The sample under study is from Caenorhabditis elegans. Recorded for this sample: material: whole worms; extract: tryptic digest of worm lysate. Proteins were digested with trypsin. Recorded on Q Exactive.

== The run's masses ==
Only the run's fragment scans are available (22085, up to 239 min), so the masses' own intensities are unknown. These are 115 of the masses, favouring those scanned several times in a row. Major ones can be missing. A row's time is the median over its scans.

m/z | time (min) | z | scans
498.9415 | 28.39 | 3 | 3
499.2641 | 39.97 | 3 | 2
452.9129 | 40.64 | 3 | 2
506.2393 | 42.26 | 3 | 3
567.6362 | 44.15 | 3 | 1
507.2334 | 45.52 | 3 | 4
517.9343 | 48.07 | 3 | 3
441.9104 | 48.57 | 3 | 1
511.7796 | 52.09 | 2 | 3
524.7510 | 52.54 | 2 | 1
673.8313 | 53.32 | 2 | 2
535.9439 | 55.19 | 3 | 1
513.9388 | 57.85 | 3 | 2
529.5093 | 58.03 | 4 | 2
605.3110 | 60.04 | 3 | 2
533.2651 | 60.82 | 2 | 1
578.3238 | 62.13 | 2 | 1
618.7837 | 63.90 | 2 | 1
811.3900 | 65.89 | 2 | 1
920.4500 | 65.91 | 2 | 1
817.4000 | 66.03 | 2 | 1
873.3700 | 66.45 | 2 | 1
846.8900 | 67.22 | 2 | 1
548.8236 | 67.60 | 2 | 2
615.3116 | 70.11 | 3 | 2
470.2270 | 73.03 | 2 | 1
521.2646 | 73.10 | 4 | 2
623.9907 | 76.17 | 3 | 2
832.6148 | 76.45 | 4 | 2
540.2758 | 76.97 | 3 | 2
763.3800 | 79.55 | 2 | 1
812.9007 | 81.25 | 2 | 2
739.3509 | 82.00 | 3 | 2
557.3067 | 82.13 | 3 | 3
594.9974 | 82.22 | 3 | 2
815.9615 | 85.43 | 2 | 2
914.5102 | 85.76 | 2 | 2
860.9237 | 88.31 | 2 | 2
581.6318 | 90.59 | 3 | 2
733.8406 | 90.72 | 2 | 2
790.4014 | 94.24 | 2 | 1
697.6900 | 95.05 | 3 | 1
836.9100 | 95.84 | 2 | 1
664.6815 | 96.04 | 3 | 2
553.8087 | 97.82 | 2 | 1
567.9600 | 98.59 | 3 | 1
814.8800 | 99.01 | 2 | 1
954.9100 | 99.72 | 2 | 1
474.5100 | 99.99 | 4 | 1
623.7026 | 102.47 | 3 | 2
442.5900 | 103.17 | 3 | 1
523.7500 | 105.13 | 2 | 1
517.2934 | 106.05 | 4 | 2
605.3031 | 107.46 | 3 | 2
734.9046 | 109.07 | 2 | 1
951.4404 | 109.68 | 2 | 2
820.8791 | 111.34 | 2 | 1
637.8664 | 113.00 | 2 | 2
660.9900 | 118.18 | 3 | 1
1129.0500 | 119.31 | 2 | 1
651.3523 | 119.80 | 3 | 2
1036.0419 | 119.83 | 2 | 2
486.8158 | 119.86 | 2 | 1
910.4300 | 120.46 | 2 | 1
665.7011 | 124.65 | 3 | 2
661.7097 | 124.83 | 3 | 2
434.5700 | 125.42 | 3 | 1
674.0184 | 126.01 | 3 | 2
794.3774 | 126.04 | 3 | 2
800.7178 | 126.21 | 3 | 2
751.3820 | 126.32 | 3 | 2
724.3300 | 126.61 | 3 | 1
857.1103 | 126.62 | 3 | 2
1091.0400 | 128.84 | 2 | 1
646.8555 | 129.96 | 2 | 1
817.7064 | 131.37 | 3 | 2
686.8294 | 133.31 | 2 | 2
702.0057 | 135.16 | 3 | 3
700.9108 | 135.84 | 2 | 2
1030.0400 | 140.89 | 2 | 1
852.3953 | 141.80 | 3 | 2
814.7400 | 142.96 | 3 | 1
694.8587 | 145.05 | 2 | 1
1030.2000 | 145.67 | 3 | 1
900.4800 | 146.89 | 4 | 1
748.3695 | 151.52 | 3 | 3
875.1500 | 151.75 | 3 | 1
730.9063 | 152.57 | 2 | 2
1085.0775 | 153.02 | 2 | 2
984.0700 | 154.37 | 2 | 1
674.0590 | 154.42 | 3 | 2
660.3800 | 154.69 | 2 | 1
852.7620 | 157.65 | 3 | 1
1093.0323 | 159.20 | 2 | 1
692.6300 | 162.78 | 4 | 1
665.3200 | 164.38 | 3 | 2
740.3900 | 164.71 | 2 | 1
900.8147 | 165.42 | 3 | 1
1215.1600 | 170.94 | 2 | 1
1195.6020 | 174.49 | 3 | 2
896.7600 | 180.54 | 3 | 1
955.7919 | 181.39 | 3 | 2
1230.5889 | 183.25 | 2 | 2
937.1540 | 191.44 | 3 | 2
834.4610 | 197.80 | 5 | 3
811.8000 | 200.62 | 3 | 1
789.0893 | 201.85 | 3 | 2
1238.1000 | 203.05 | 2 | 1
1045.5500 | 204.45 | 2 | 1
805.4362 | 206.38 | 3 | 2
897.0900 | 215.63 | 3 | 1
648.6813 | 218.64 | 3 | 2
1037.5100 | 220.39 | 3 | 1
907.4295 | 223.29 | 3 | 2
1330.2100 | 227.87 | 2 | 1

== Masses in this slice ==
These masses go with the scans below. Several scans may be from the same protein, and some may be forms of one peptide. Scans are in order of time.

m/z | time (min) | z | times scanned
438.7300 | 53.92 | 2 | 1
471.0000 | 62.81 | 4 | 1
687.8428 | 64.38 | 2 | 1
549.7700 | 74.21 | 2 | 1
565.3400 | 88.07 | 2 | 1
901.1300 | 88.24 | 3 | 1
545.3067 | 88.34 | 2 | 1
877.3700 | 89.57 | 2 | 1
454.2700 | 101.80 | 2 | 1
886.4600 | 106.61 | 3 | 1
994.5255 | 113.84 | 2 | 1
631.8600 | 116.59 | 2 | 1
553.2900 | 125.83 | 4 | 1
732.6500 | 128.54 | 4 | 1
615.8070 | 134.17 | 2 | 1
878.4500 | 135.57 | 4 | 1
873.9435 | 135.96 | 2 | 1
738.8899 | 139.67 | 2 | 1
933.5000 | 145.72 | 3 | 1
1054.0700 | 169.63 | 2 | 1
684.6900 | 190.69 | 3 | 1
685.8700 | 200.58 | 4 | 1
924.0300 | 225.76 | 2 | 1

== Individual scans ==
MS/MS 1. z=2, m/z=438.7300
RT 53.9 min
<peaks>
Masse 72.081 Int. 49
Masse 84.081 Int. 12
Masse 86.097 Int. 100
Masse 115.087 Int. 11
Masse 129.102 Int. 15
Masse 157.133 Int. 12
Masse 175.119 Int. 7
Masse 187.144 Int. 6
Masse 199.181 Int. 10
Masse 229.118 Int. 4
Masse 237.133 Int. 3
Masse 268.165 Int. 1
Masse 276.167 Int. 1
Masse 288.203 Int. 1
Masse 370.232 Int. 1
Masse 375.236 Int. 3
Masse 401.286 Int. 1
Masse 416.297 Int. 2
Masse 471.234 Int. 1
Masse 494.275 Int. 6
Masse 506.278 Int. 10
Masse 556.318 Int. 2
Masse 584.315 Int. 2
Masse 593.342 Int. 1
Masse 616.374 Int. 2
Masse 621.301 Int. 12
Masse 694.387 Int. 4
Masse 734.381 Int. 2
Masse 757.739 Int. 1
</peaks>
Proposed peptide: AALDMVTR
Assignment confidence: 0.90
Fragment assignments:
86.097  Imm-L/I
72.081  Imm-V
621.301  y5
115.087  a2
506.278  y4
175.119  y1
229.118  internal LD
375.236  y3
734.381  y6
276.167  y2

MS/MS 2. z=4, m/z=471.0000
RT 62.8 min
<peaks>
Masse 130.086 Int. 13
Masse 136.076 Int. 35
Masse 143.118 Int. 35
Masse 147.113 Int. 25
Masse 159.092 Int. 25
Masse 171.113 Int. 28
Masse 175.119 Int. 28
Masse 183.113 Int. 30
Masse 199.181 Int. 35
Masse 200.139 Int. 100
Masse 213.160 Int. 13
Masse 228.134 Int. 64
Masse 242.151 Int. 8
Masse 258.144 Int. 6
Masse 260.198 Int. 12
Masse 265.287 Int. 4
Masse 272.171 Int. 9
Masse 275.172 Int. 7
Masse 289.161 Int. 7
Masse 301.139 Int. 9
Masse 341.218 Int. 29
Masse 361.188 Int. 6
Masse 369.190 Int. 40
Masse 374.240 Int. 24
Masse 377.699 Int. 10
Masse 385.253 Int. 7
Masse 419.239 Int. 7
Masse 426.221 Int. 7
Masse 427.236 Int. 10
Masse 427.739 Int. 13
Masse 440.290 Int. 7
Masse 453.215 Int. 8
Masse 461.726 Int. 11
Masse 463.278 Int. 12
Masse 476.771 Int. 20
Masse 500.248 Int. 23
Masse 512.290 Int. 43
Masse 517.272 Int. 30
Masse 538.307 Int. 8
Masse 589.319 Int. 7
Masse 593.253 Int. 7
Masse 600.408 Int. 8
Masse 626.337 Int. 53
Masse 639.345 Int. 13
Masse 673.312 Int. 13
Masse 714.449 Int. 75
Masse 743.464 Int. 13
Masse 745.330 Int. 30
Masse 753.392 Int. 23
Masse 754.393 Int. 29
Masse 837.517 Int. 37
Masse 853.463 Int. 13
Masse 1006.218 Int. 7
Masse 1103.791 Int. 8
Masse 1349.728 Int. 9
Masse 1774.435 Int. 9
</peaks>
Proposed peptide: NMKQDGALAVVQLSHGGR
Assignment confidence: 0.99
Fragment assignments:
626.337  y6
512.290  y10++
369.190  y7-NH3++
745.330  b7
341.218  internal VQL
754.393  y7
175.119  y1
476.771  y9++
853.463  y8
427.236  y8++
377.699  y7++
242.151  internal GAL
289.161  y3
426.221  y4
440.290  internal VVQL

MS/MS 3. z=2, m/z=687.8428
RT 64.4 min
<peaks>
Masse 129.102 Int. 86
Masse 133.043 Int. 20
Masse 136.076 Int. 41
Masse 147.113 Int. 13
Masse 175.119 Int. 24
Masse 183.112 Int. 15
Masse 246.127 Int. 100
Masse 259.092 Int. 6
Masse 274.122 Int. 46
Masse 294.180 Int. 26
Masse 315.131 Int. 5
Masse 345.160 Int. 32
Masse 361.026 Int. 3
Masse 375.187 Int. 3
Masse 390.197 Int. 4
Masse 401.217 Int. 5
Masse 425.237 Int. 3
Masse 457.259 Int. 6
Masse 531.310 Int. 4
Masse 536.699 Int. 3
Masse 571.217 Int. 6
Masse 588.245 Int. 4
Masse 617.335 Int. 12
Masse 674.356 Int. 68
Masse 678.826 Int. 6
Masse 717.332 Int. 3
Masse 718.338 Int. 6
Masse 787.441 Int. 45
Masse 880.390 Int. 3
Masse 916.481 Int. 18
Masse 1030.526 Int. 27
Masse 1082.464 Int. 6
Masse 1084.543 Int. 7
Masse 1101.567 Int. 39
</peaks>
Proposed peptide: C(+57.02)LANELGSQNIR
Assignment confidence: 0.99
Fragment assignments:
246.127  a2
674.356  y6
274.122  b2
787.441  y7
1101.567  y10
345.160  b3
1030.526  y9
175.119  y1
133.043  a1
916.481  y8
617.335  y5
1084.543  y10-NH3
571.217  b5-NH3
315.131  internal ANE
588.245  b5

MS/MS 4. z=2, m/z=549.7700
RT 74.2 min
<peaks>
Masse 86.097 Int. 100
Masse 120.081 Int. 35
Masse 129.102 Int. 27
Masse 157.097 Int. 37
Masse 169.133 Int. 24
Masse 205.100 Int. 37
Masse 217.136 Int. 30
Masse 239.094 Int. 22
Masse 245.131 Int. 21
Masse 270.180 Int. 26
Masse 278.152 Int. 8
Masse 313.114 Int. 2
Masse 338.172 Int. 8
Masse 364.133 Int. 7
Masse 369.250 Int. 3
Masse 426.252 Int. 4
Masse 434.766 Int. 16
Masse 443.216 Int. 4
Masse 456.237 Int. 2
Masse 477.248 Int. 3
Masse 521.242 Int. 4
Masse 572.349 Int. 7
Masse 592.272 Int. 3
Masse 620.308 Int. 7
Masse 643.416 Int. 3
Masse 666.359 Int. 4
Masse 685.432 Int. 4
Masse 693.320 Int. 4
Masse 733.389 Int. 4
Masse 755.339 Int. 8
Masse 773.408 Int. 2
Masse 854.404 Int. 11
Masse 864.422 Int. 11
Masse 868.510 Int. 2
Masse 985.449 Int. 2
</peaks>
Proposed peptide: LMVYDMGAAK
Assignment confidence: 0.99
Fragment assignments:
86.097  Imm-L/I
217.136  a2
129.102  y1-H2O
245.131  b2
854.404  y8
755.339  y7
592.272  y6
477.248  y5
985.449  y9

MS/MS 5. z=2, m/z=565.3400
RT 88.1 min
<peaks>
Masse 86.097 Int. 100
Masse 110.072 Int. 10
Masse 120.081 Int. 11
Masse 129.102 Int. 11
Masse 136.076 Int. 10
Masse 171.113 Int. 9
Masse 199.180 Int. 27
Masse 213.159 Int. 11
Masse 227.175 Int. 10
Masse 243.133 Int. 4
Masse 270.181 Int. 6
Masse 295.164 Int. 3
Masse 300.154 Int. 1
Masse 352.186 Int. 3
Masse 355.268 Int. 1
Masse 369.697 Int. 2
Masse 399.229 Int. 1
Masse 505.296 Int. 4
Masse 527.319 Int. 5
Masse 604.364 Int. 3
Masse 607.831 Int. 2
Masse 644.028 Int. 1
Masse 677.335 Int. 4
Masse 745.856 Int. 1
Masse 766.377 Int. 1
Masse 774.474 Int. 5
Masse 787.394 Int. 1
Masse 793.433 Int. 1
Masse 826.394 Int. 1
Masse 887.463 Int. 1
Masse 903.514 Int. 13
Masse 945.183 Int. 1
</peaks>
Proposed peptide: IIEGLVASSIK
Assignment confidence: 0.90
Fragment assignments:
86.097  Imm-L/I
199.180  a2
903.514  y9
129.102  y1-H2O
213.159  internal LV
227.175  b2
171.113  internal GL
270.181  internal GLV
774.474  y8
243.133  internal IE
505.296  y5
604.364  y6
300.154  internal IEG

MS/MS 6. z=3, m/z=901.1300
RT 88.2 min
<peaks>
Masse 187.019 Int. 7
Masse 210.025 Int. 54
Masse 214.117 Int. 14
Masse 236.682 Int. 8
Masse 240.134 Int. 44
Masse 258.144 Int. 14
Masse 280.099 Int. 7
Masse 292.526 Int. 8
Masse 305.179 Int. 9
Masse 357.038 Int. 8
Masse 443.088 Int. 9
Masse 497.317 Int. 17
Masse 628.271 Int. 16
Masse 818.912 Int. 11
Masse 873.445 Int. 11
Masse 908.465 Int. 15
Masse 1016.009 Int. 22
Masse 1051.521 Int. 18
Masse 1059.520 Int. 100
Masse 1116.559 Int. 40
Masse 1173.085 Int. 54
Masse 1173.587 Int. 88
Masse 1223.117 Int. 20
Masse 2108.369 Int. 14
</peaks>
Proposed peptide: GSIVNISSQAAIRPLDNHTVYC(+57.02)ASK
Assignment confidence: 0.90
Fragment assignments:
1059.520  y19++
1173.587  y21++ isotope
1173.085  y21++
240.134  b3-H2O
1016.009  y18++
628.271  y5
908.465  y16++
214.117  internal VN
258.144  b3
305.179  y3

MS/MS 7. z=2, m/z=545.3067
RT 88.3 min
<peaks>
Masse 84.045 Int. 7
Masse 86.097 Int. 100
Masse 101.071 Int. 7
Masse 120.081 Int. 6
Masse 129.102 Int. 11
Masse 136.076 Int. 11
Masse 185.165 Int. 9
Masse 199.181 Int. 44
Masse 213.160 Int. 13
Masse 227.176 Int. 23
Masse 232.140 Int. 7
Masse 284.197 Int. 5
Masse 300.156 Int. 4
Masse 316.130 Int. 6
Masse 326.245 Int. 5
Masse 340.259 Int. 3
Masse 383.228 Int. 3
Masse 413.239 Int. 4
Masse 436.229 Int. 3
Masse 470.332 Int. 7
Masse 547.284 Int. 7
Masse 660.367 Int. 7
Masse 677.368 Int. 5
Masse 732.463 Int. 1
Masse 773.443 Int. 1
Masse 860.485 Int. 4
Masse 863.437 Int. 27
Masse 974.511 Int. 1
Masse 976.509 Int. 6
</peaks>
Proposed peptide: ILGEQLNFR
Assignment confidence: 0.99
Fragment assignments:
86.097  Imm-L/I
199.181  a2
863.437  y7
227.176  b2
101.071  Imm-Q
84.045  Imm-E-H2O
120.081  Imm-F
284.197  b3
677.368  y5
300.156  internal LGE
413.239  b4
436.229  y3

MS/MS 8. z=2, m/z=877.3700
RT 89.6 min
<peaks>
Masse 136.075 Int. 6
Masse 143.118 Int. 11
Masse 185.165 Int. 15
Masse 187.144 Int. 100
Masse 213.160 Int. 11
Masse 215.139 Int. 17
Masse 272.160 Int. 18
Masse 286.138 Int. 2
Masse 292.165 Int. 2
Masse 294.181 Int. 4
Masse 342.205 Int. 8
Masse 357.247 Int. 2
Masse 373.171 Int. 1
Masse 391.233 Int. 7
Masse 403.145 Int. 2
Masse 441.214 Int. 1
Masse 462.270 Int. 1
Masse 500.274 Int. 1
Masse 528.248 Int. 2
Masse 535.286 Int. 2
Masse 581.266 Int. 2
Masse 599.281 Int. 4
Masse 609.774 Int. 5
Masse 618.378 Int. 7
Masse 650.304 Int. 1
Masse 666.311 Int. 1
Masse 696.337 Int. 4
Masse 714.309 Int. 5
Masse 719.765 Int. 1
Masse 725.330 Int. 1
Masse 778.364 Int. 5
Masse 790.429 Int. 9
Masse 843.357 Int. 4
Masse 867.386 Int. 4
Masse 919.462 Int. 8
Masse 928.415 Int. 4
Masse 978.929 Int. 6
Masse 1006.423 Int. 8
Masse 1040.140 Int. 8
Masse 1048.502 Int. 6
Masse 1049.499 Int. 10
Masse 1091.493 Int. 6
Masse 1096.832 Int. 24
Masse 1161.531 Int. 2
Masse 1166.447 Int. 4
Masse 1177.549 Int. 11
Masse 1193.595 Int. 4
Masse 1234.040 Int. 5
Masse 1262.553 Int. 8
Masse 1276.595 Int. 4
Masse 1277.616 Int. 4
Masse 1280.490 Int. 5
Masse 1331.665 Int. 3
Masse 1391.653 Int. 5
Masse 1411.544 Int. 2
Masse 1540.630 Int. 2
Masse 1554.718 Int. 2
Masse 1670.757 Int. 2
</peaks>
Proposed peptide: LVEMNC(+57.02)YEDASM(+15.99)FK with an M+1 precursor
Assignment confidence: 0.90
Fragment assignments:
185.165  a2
213.160  b2
342.205  b3
1006.423  y8
136.075  Imm-Y
714.309  y6
1280.490  y10
843.357  y7
1166.447  y9
599.281  y5
294.181  y2
581.266  y5-H2O
1411.544  y11
528.248  y4
535.286  y5-CH4SO
441.214  y3

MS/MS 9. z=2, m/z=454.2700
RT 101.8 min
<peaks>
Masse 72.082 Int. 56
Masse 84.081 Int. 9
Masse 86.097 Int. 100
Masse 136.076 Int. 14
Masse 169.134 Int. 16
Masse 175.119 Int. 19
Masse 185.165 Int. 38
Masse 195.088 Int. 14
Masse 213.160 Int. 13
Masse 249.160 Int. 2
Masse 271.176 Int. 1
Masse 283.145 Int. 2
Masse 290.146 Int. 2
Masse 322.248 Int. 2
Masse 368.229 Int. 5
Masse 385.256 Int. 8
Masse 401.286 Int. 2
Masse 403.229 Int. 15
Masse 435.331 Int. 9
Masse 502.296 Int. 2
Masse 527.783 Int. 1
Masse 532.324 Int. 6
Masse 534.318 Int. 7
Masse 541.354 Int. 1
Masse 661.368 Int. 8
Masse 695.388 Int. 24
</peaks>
Proposed peptide: LVYFPLR
Assignment confidence: 0.90
Fragment assignments:
86.097  Imm-L/I
72.082  Imm-V
185.165  a2
695.388  y5
175.119  y1
136.076  Imm-Y
213.160  b2
385.256  y3
532.324  y4
368.229  y3-NH3
271.176  y2-NH3

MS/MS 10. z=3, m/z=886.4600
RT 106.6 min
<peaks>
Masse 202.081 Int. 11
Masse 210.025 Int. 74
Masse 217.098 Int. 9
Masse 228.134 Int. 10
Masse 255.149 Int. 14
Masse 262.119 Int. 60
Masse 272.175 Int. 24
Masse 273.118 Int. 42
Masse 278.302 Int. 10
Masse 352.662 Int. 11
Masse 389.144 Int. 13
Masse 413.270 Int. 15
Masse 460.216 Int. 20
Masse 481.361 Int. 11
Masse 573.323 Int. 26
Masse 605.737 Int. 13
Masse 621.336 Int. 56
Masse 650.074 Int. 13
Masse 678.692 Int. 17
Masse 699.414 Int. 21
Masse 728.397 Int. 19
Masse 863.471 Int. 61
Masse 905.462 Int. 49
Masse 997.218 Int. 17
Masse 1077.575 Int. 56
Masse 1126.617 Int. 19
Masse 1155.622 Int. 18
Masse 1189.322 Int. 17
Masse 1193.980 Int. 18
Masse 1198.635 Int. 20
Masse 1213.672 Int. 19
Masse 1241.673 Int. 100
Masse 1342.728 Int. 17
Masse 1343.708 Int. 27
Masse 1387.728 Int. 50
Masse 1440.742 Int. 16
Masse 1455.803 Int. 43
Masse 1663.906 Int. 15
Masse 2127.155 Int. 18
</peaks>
Proposed peptide: FNSGVEANLGNVLTPTQVKDTPEVK
Assignment confidence: 0.90
Fragment assignments:
1241.673  y11
863.471  y16++
262.119  b2
621.336  y11++
1455.803  y13
573.323  y5
1198.635  y23++
1126.617  y21++
728.397  y13++
1342.728  y12
389.144  b4-NH3
202.081  internal NS
228.134  internal NL

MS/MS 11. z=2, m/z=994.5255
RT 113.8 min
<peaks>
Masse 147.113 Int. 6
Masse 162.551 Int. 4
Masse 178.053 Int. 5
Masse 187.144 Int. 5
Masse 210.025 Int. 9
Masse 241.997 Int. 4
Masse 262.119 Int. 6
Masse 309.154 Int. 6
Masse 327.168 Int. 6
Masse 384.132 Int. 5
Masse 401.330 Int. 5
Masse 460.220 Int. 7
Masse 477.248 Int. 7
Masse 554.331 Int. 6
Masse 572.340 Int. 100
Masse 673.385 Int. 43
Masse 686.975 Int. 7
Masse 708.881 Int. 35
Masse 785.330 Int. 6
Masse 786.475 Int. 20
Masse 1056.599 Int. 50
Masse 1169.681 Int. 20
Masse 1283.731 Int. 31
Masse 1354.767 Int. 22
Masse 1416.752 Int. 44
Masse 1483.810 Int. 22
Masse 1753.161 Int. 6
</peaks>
Compared with scan 10, this peptide measures about 669.32 Da lighter. Shared peaks include that scan's b2. Shifted by that mass: scan 10's y11 to 572.340 (y5 here), y13 to 786.475 (y7 here).
Proposed peptide: FNSGVEANLGNVLTPTQVK
Assignment confidence: 0.99
Fragment assignments:
572.340  y5
1056.599  y10
673.385  y6
1283.731  y12
1354.767  y13
1483.810  y14
1169.681  y11
786.475  y7
309.154  internal PTQ-H2O
554.331  y5-H2O
327.168  internal PTQ
147.113  y1
262.119  b2

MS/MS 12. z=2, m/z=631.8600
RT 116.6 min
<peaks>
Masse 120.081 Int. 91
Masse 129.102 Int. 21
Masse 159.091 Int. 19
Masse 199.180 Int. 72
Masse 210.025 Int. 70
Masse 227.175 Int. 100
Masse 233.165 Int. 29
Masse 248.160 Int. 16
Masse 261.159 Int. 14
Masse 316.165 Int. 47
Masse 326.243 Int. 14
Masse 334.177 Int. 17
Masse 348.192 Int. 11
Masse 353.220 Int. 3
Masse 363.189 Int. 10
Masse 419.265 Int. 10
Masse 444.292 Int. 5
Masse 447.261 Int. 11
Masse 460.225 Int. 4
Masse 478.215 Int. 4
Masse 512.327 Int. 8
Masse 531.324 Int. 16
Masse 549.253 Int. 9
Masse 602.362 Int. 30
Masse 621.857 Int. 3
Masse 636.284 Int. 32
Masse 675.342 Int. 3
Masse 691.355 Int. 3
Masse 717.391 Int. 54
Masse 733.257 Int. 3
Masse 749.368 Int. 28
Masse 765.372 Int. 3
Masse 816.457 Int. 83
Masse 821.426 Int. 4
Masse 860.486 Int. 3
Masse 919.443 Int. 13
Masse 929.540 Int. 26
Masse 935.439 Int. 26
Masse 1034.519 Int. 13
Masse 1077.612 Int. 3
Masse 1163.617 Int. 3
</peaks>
Proposed peptide: VSFIVDASGIVR
Assignment confidence: 0.99
Fragment assignments:
120.081  Imm-F
816.457  y8
717.391  y7
316.165  b3-H2O
602.362  y6
233.165  internal FI-CO
929.540  y9
334.177  b3
531.324  y5
261.159  internal FI
447.261  b4
348.192  internal SFI
419.265  a4
444.292  y4
Probable co-eluting peptide: LLVWLSADDTK (2+), giving b2 227.175, y2 248.160, b3 326.243, y3 363.189, y4 478.215, b4 512.327, y5 549.253, y6 636.284, y7 749.368, y9 1034.519

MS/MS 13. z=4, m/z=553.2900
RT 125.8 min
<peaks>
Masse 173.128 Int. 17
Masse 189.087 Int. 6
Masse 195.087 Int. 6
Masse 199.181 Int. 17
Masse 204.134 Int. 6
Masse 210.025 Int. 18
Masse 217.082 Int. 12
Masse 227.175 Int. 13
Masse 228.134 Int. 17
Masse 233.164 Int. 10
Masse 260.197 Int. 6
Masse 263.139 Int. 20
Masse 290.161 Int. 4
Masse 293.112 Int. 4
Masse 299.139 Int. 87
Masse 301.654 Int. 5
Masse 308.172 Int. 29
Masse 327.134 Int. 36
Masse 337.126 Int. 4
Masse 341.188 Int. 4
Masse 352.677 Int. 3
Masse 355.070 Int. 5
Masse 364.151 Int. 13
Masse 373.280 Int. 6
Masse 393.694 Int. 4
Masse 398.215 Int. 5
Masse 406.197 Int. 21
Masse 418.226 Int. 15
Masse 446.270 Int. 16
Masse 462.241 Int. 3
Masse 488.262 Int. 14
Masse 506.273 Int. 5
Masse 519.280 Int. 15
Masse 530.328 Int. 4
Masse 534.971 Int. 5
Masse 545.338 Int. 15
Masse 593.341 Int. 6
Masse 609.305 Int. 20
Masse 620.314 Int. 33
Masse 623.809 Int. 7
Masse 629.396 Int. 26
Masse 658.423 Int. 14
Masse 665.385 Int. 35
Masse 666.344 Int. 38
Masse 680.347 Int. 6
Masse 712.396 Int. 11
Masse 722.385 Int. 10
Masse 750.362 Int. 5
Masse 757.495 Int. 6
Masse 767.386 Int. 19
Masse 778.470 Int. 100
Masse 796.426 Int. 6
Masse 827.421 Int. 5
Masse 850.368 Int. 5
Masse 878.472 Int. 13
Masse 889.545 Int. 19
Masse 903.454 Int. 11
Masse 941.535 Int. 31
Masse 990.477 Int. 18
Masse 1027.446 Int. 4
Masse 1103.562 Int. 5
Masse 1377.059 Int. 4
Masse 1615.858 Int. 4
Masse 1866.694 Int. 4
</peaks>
Proposed peptide: HGLPTNFILNLYDKWGHGK
Assignment confidence: 0.99
Fragment assignments:
620.314  b6
308.172  b3
609.305  y10++
767.386  b7
990.477  y8
488.262  b5-H2O
903.454  y15++
712.396  y6
722.385  y12++
195.087  b2
204.134  y2
827.421  y7
750.362  b7-NH3
398.215  y4
506.273  b5
1103.562  y9
301.654  b6-H2O++
341.188  y3
290.161  b3-H2O
Probable co-eluting peptide: YYLYELLK (2+), giving y2 260.197, b2 327.134, y3 373.280, y5 665.385, y6 778.470, y7 941.535

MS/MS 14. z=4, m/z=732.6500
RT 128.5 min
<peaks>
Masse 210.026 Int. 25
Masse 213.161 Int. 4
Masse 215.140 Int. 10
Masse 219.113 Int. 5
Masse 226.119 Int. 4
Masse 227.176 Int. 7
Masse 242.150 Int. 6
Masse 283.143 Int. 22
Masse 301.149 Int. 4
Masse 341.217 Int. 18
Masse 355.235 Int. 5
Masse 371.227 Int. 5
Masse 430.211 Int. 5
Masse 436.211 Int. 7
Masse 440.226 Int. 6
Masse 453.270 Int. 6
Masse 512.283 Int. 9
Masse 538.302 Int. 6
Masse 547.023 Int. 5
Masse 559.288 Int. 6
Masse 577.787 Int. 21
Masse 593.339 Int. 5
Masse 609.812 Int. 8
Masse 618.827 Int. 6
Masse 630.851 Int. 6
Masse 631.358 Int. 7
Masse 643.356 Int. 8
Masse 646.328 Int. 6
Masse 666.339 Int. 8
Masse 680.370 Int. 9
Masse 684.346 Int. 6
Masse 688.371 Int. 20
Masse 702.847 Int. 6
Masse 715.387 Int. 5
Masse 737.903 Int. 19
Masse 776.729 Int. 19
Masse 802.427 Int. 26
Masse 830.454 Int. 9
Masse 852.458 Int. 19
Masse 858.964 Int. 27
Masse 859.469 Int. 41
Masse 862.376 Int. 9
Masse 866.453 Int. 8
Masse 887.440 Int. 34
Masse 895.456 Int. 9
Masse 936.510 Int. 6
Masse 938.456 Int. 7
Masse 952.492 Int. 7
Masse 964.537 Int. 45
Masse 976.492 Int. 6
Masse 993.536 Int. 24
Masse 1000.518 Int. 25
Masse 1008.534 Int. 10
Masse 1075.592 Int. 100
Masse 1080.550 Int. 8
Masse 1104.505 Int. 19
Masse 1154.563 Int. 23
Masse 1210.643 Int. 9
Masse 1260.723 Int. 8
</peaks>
Proposed peptide: KNNTPFGQLPILEVDGKPLGQSYAIAR with an M+1 precursor
Assignment confidence: 0.90
Fragment assignments:
1075.592  y10
859.469  y16++ isotope
887.440  b8
858.964  y16++
802.427  y15++
1000.518  b9
688.371  y13++
737.903  y14++
680.370  y6
1210.643  b11
643.356  y24++++
1260.723  y12
1080.550  b10-NH3
631.358  y12++ isotope
453.270  internal PILE
630.851  y12++
538.302  y10++
440.226  b4-H2O
684.346  b6-H2O
593.339  y5
301.149  internal DGK
226.119  b2-NH3

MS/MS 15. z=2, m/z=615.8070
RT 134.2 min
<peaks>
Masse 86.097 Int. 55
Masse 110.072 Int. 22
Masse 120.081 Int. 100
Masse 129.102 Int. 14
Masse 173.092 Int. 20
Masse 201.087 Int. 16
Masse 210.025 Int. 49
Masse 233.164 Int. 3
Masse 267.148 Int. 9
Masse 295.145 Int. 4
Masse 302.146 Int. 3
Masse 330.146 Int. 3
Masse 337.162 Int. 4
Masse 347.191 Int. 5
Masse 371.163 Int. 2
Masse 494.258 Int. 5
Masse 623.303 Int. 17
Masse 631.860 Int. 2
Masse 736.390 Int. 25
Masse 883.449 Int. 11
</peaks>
Proposed peptide: EAFFLEFAEK
Assignment confidence: 0.99
Fragment assignments:
120.081  Imm-F
86.097  Imm-L/I
736.390  y6
173.092  a2
623.303  y5
201.087  b2
129.102  y1-H2O
883.449  y7
267.148  internal FF-CO
347.191  y3
494.258  y4
295.145  internal FF
330.146  b3-H2O

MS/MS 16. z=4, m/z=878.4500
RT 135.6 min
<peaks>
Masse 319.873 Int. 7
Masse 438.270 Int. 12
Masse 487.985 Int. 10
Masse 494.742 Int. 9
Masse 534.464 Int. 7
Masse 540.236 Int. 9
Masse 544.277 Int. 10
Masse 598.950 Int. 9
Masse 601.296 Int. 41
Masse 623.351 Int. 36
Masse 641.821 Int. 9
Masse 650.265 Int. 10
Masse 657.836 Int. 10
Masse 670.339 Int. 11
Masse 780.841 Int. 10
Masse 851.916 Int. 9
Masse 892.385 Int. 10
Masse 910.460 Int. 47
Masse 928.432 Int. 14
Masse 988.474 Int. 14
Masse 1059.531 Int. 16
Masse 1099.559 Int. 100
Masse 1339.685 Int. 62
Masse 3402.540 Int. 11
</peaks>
Proposed peptide: EWHHWLVVNIPGNDIAKGDTLSEYIGAGPPPK
Assignment confidence: 0.60
Other possibilities: something else, 0.40
Fragment assignments:
601.296  b9++
623.351  y7
988.474  b7
438.270  y4
544.277  b8++
657.836  b10++
494.742  b7++

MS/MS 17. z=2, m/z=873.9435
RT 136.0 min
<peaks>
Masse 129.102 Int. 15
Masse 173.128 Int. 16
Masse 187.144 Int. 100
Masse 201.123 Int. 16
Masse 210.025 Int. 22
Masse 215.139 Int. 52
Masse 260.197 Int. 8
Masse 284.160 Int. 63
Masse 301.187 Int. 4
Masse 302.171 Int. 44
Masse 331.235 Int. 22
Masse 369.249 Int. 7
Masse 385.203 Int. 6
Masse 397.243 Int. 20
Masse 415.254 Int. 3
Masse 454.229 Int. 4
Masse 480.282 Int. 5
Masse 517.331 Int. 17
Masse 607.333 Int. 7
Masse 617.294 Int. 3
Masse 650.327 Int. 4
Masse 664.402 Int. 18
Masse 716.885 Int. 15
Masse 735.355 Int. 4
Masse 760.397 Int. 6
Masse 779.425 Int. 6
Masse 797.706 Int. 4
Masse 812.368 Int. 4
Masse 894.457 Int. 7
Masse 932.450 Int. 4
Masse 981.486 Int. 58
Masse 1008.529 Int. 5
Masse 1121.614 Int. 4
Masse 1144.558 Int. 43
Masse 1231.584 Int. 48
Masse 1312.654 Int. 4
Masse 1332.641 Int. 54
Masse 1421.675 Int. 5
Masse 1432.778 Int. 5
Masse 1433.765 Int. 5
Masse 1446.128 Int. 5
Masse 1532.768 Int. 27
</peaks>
Proposed peptide: TISLTSYSDDFSVALK
Assignment confidence: 0.99
Fragment assignments:
187.144  a2
284.160  b3-H2O
981.486  y9
1332.641  y12
215.139  b2
1231.584  y11
302.171  b3
1144.558  y10
331.235  y3
397.243  b4-H2O
664.402  y6
517.331  y5
173.128  internal IS-CO
201.123  internal IS
129.102  y1-H2O
260.197  y2
894.457  y8
779.425  y7
415.254  b4

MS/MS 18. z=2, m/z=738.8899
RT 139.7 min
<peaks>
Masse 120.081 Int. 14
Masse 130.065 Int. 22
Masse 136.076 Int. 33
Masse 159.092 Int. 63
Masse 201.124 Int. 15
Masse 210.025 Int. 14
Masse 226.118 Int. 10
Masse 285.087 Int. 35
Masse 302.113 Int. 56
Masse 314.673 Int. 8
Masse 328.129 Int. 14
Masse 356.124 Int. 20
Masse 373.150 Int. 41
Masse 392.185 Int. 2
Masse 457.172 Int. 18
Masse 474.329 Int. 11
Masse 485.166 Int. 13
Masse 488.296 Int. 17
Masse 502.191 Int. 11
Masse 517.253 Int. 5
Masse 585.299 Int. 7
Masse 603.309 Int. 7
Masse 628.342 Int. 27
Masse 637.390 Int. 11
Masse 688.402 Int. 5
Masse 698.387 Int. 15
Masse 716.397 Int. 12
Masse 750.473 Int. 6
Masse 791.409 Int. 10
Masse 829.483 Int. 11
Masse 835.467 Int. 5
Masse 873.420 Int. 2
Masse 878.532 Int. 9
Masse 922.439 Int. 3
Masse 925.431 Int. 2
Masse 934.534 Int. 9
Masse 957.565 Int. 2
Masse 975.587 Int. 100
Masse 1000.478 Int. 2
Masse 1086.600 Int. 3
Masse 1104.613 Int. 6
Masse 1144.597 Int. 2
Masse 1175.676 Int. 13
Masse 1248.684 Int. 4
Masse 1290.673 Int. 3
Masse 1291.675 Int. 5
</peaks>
Proposed peptide: WDAEPGALYTLIK
Assignment confidence: 0.99
Fragment assignments:
975.587  y9
159.092  Imm-W
302.113  b2
373.150  b3
136.076  Imm-Y
488.296  y9++
1175.676  y11
502.191  b4
474.329  y4
637.390  y5
226.118  internal PGA
878.532  y8
603.309  internal PGALYT
1104.613  y10
750.473  y6
1290.673  y12
1086.600  y10-H2O
957.565  y9-H2O

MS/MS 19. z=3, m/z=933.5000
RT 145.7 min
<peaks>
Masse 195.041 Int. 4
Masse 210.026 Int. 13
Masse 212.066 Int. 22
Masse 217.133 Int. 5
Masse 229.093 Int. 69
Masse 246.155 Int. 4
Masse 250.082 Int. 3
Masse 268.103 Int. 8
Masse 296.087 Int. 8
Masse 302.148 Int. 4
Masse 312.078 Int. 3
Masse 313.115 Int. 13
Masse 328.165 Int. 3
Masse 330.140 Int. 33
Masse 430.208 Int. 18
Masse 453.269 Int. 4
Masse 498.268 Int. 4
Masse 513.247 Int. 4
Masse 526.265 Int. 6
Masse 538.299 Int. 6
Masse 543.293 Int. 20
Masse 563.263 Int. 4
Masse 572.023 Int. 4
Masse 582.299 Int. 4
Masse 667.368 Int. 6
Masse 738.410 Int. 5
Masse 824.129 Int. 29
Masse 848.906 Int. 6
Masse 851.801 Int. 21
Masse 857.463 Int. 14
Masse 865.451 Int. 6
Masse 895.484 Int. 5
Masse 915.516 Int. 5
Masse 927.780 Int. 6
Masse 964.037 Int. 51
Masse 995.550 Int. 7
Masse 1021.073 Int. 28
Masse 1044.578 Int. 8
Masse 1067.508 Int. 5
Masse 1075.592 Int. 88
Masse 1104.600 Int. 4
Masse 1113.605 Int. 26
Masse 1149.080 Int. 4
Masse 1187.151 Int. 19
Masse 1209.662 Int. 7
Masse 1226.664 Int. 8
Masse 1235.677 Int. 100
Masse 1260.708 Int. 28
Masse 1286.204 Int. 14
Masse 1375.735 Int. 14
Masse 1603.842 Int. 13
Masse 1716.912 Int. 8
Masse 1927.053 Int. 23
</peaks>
Proposed peptide: NNTPFGQLPILEVDGKPLGQSYAIAR
Assignment confidence: 0.90
Fragment assignments:
1075.592  y10
229.093  b2
964.037  y18++
330.140  b3
1260.708  y12
1927.053  y18
212.066  b2-NH3
543.293  internal PFGQL
430.208  internal PFGQ
1375.735  y13
1603.842  y15
313.115  b3-NH3
1716.912  y16
1226.664  y23-NH3++
865.451  y8
667.368  internal PILEVD
538.299  y10++
915.516  y17++
895.484  y25+++
1104.600  y21-NH3++
302.148  a3
453.269  internal PILE
246.155  y2

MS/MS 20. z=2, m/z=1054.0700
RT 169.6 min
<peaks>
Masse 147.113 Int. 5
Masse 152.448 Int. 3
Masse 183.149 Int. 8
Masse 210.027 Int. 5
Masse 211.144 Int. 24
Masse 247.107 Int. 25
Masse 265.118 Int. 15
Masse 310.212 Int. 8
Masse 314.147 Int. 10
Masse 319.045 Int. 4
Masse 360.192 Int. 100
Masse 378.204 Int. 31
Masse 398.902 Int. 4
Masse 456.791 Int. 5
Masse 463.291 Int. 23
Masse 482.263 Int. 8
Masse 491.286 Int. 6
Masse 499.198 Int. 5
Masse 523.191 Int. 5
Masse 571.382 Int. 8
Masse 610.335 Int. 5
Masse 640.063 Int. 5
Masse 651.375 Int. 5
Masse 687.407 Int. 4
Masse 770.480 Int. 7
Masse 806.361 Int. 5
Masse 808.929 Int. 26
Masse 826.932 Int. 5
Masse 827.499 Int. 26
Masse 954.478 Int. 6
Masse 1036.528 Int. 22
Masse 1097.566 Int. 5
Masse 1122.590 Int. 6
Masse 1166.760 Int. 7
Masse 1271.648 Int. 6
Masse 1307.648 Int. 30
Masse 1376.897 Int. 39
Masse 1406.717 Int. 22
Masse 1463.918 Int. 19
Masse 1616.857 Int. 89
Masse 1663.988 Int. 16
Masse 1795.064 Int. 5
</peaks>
Proposed peptide: YTIIPIVGDVSANEEVLFK
Assignment confidence: 0.90
Fragment assignments:
360.192  b3-H2O
1616.857  y15
378.204  b3
1307.648  y12
808.929  y15++
247.107  b2-H2O
211.144  internal IP
463.291  a4
1406.717  y13
1036.528  y9
265.118  b2
183.149  internal IP-CO
310.212  internal PIV
482.263  internal PIVGD
491.286  b4
147.113  y1
Probable co-eluting peptide: NAQMAESPLLLIGGAAPTLLK (2+), giving b3 314.147, y5 571.382, y8 770.480, y9 827.499, y15 1463.918

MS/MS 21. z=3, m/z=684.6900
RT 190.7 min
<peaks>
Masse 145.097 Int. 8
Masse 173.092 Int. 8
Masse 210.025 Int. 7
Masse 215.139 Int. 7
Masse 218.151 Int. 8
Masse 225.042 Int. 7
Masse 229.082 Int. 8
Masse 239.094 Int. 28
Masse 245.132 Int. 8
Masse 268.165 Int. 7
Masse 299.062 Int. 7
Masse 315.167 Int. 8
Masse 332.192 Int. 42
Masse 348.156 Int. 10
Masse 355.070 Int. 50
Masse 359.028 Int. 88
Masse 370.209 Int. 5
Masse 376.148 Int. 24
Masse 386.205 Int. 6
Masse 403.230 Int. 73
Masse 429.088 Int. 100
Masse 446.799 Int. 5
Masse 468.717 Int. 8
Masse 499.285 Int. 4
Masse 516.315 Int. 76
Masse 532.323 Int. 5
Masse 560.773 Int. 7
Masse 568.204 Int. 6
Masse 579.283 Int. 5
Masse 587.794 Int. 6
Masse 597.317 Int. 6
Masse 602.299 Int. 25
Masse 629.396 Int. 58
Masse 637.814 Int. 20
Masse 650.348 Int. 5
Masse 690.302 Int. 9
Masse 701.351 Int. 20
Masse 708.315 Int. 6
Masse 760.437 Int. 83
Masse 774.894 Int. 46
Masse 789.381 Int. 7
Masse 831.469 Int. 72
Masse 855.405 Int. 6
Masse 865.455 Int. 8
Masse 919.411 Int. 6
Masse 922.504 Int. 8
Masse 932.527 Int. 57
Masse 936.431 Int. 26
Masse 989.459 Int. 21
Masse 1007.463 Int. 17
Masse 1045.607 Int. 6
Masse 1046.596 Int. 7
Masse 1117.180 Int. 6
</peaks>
Proposed peptide: LGGESYTVEALTAMILANAK
Assignment confidence: 0.90
Fragment assignments:
760.437  y7
516.315  y5
403.230  y4
831.469  y8
629.396  y6
932.527  y9
332.192  y3
936.431  b9
989.459  b10-H2O
1007.463  b10
690.302  b7-H2O
173.092  internal TA
218.151  y2
315.167  y3-NH3
145.097  internal TA-CO
245.132  internal MI
789.381  b8-H2O
215.139  internal LT
1045.607  y10
708.315  b7
386.205  y4-NH3
370.209  internal LANA
499.285  y5-NH3

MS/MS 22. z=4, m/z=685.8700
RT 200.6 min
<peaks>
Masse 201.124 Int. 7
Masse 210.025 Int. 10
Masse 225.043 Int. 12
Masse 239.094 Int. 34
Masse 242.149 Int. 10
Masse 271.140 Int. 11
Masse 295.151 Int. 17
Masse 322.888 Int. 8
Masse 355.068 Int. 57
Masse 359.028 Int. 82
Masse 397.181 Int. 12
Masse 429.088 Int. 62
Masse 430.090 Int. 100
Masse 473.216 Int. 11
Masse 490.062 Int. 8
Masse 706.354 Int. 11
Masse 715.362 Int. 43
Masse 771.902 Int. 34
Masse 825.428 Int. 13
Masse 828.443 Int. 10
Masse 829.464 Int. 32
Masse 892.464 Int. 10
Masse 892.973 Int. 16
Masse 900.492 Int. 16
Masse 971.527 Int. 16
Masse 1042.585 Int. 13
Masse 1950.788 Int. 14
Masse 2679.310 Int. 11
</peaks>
Proposed peptide: AAQMAGLTVLQLINDGTAAALSHGIFR with an M+1 precursor
Assignment confidence: 0.75
Other possibilities: AAQMAGLTVLQ(+0.98)LINDGTAAALSHGIFR, 0.10
Fragment assignments, taking the likeliest candidate:
715.362  y14++
771.902  y15++
829.464  y7
971.527  y9
892.973  y17++ isotope
900.492  y8
1042.585  y10
825.428  b9-H2O
706.354  y14-H2O++
271.140  b3
473.216  b5
892.464  y17++
242.149  internal AGL
828.443  y16++

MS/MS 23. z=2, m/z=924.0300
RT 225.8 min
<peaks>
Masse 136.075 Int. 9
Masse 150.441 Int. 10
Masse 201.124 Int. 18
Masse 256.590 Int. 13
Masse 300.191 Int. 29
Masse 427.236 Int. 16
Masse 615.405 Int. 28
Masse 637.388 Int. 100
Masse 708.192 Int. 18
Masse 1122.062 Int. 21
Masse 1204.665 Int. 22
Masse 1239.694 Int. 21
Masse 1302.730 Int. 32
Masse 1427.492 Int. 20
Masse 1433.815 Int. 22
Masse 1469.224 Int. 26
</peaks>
Proposed peptide: ISNVILFTTEDALIVAK
Assignment confidence: 0.55
Other possibilities: SLVIMVC(+57.02)DLLSLTILR with an M+1 precursor, 0.15; something else, 0.30
Fragment assignments, taking the likeliest candidate:
1302.730  y12-H2O
300.191  y3-NH3
1433.815  y13
201.124  b2

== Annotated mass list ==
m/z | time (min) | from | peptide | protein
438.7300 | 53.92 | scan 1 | AALDMVTR | dhs-21
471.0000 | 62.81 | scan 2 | NMKQDGALAVVQLSHGGR | NADH:flavin oxidoreductase/NADH oxidase N-terminal domain-containing protein (O16214)
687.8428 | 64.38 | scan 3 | C(+57.02)LANELGSQNIR | dhs-21
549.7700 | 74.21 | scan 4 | LMVYDMGAAK | Hypoxia up-regulated protein 1 (Q22758)
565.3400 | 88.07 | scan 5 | IIEGLVASSIK | NADH:flavin oxidoreductase/NADH oxidase N-terminal domain-containing protein (O16214)
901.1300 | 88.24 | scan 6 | GSIVNISSQAAIRPLDNHTVYC(+57.02)ASK | dhs-21
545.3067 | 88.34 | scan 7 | ILGEQLNFR | NADH:flavin oxidoreductase/NADH oxidase N-terminal domain-containing protein (O16214)
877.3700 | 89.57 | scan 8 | LVEMNC(+57.02)YEDASM(+15.99)FK with an M+1 precursor | tct-1
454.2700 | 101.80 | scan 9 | LVYFPLR | gst-6
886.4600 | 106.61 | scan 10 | FNSGVEANLGNVLTPTQVKDTPEVK | F40A3.3
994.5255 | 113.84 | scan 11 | FNSGVEANLGNVLTPTQVK | F40A3.3
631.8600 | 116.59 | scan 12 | VSFIVDASGIVR | Hypoxia up-regulated protein 1 (Q22758)
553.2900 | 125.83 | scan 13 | HGLPTNFILNLYDKWGHGK | NADH:flavin oxidoreductase/NADH oxidase N-terminal domain-containing protein (O16214)
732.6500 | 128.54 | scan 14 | KNNTPFGQLPILEVDGKPLGQSYAIAR with an M+1 precursor | gst-6
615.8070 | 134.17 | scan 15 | EAFFLEFAEK | NADH:flavin oxidoreductase/NADH oxidase N-terminal domain-containing protein (O16214)
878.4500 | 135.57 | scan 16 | EWHHWLVVNIPGNDIAKGDTLSEYIGAGPPPK (uncertain) | F40A3.3, if the peptide is right
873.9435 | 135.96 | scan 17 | TISLTSYSDDFSVALK | Hypoxia up-regulated protein 1 (Q22758)
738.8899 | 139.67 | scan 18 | WDAEPGALYTLIK | F40A3.3
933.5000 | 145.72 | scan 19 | NNTPFGQLPILEVDGKPLGQSYAIAR | gst-6
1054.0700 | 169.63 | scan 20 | YTIIPIVGDVSANEEVLFK | dhs-21
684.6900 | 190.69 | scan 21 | LGGESYTVEALTAMILANAK | Hypoxia up-regulated protein 1 (Q22758)
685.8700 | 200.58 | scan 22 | AAQMAGLTVLQLINDGTAAALSHGIFR with an M+1 precursor (uncertain) | Hypoxia up-regulated protein 1 (Q22758)
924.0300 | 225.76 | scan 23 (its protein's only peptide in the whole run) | ISNVILFTTEDALIVAK (uncertain) | igdb-3, if the peptide is right (rests on one peptide)

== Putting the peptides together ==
- Scans 1, 3, 6 and 20: 4 peptides of L-xylulose reductase (dhs-21, Q21929). These scans cover residues 58-76 and 136-180 of its 251 residues.
- Scans 2, 5, 7, 13 and 15: 5 peptides of NADH:flavin oxidoreductase/NADH oxidase N-terminal domain-containing protein (CELE_F17A9.4, O16214). These scans cover residues 16-24, 53-71, 114-131, 304-313 and 363-373 of its 457 residues.
- Scans 4, 12, 17, 21 and 22: 5 peptides of Hypoxia up-regulated protein 1 (CELE_T24H7.2, Q22758). These scans cover residues 130-149, 183-209, 220-229, 473-488 and 537-548 of its 925 residues.
- Scans 9, 14 and 19: 3 peptides of Probable glutathione S-transferase 6 (gst-6, P91252). These scans cover residues 6-12 and 43-69 of its 206 residues.
- Scans 10, 11 and 18: 3 peptides of Phosphatidylethanolamine-binding protein homolog F40A3.3 (F40A3.3, O16264). These scans cover residues 65-102 of its 221 residues. Scan 16 may belong here too.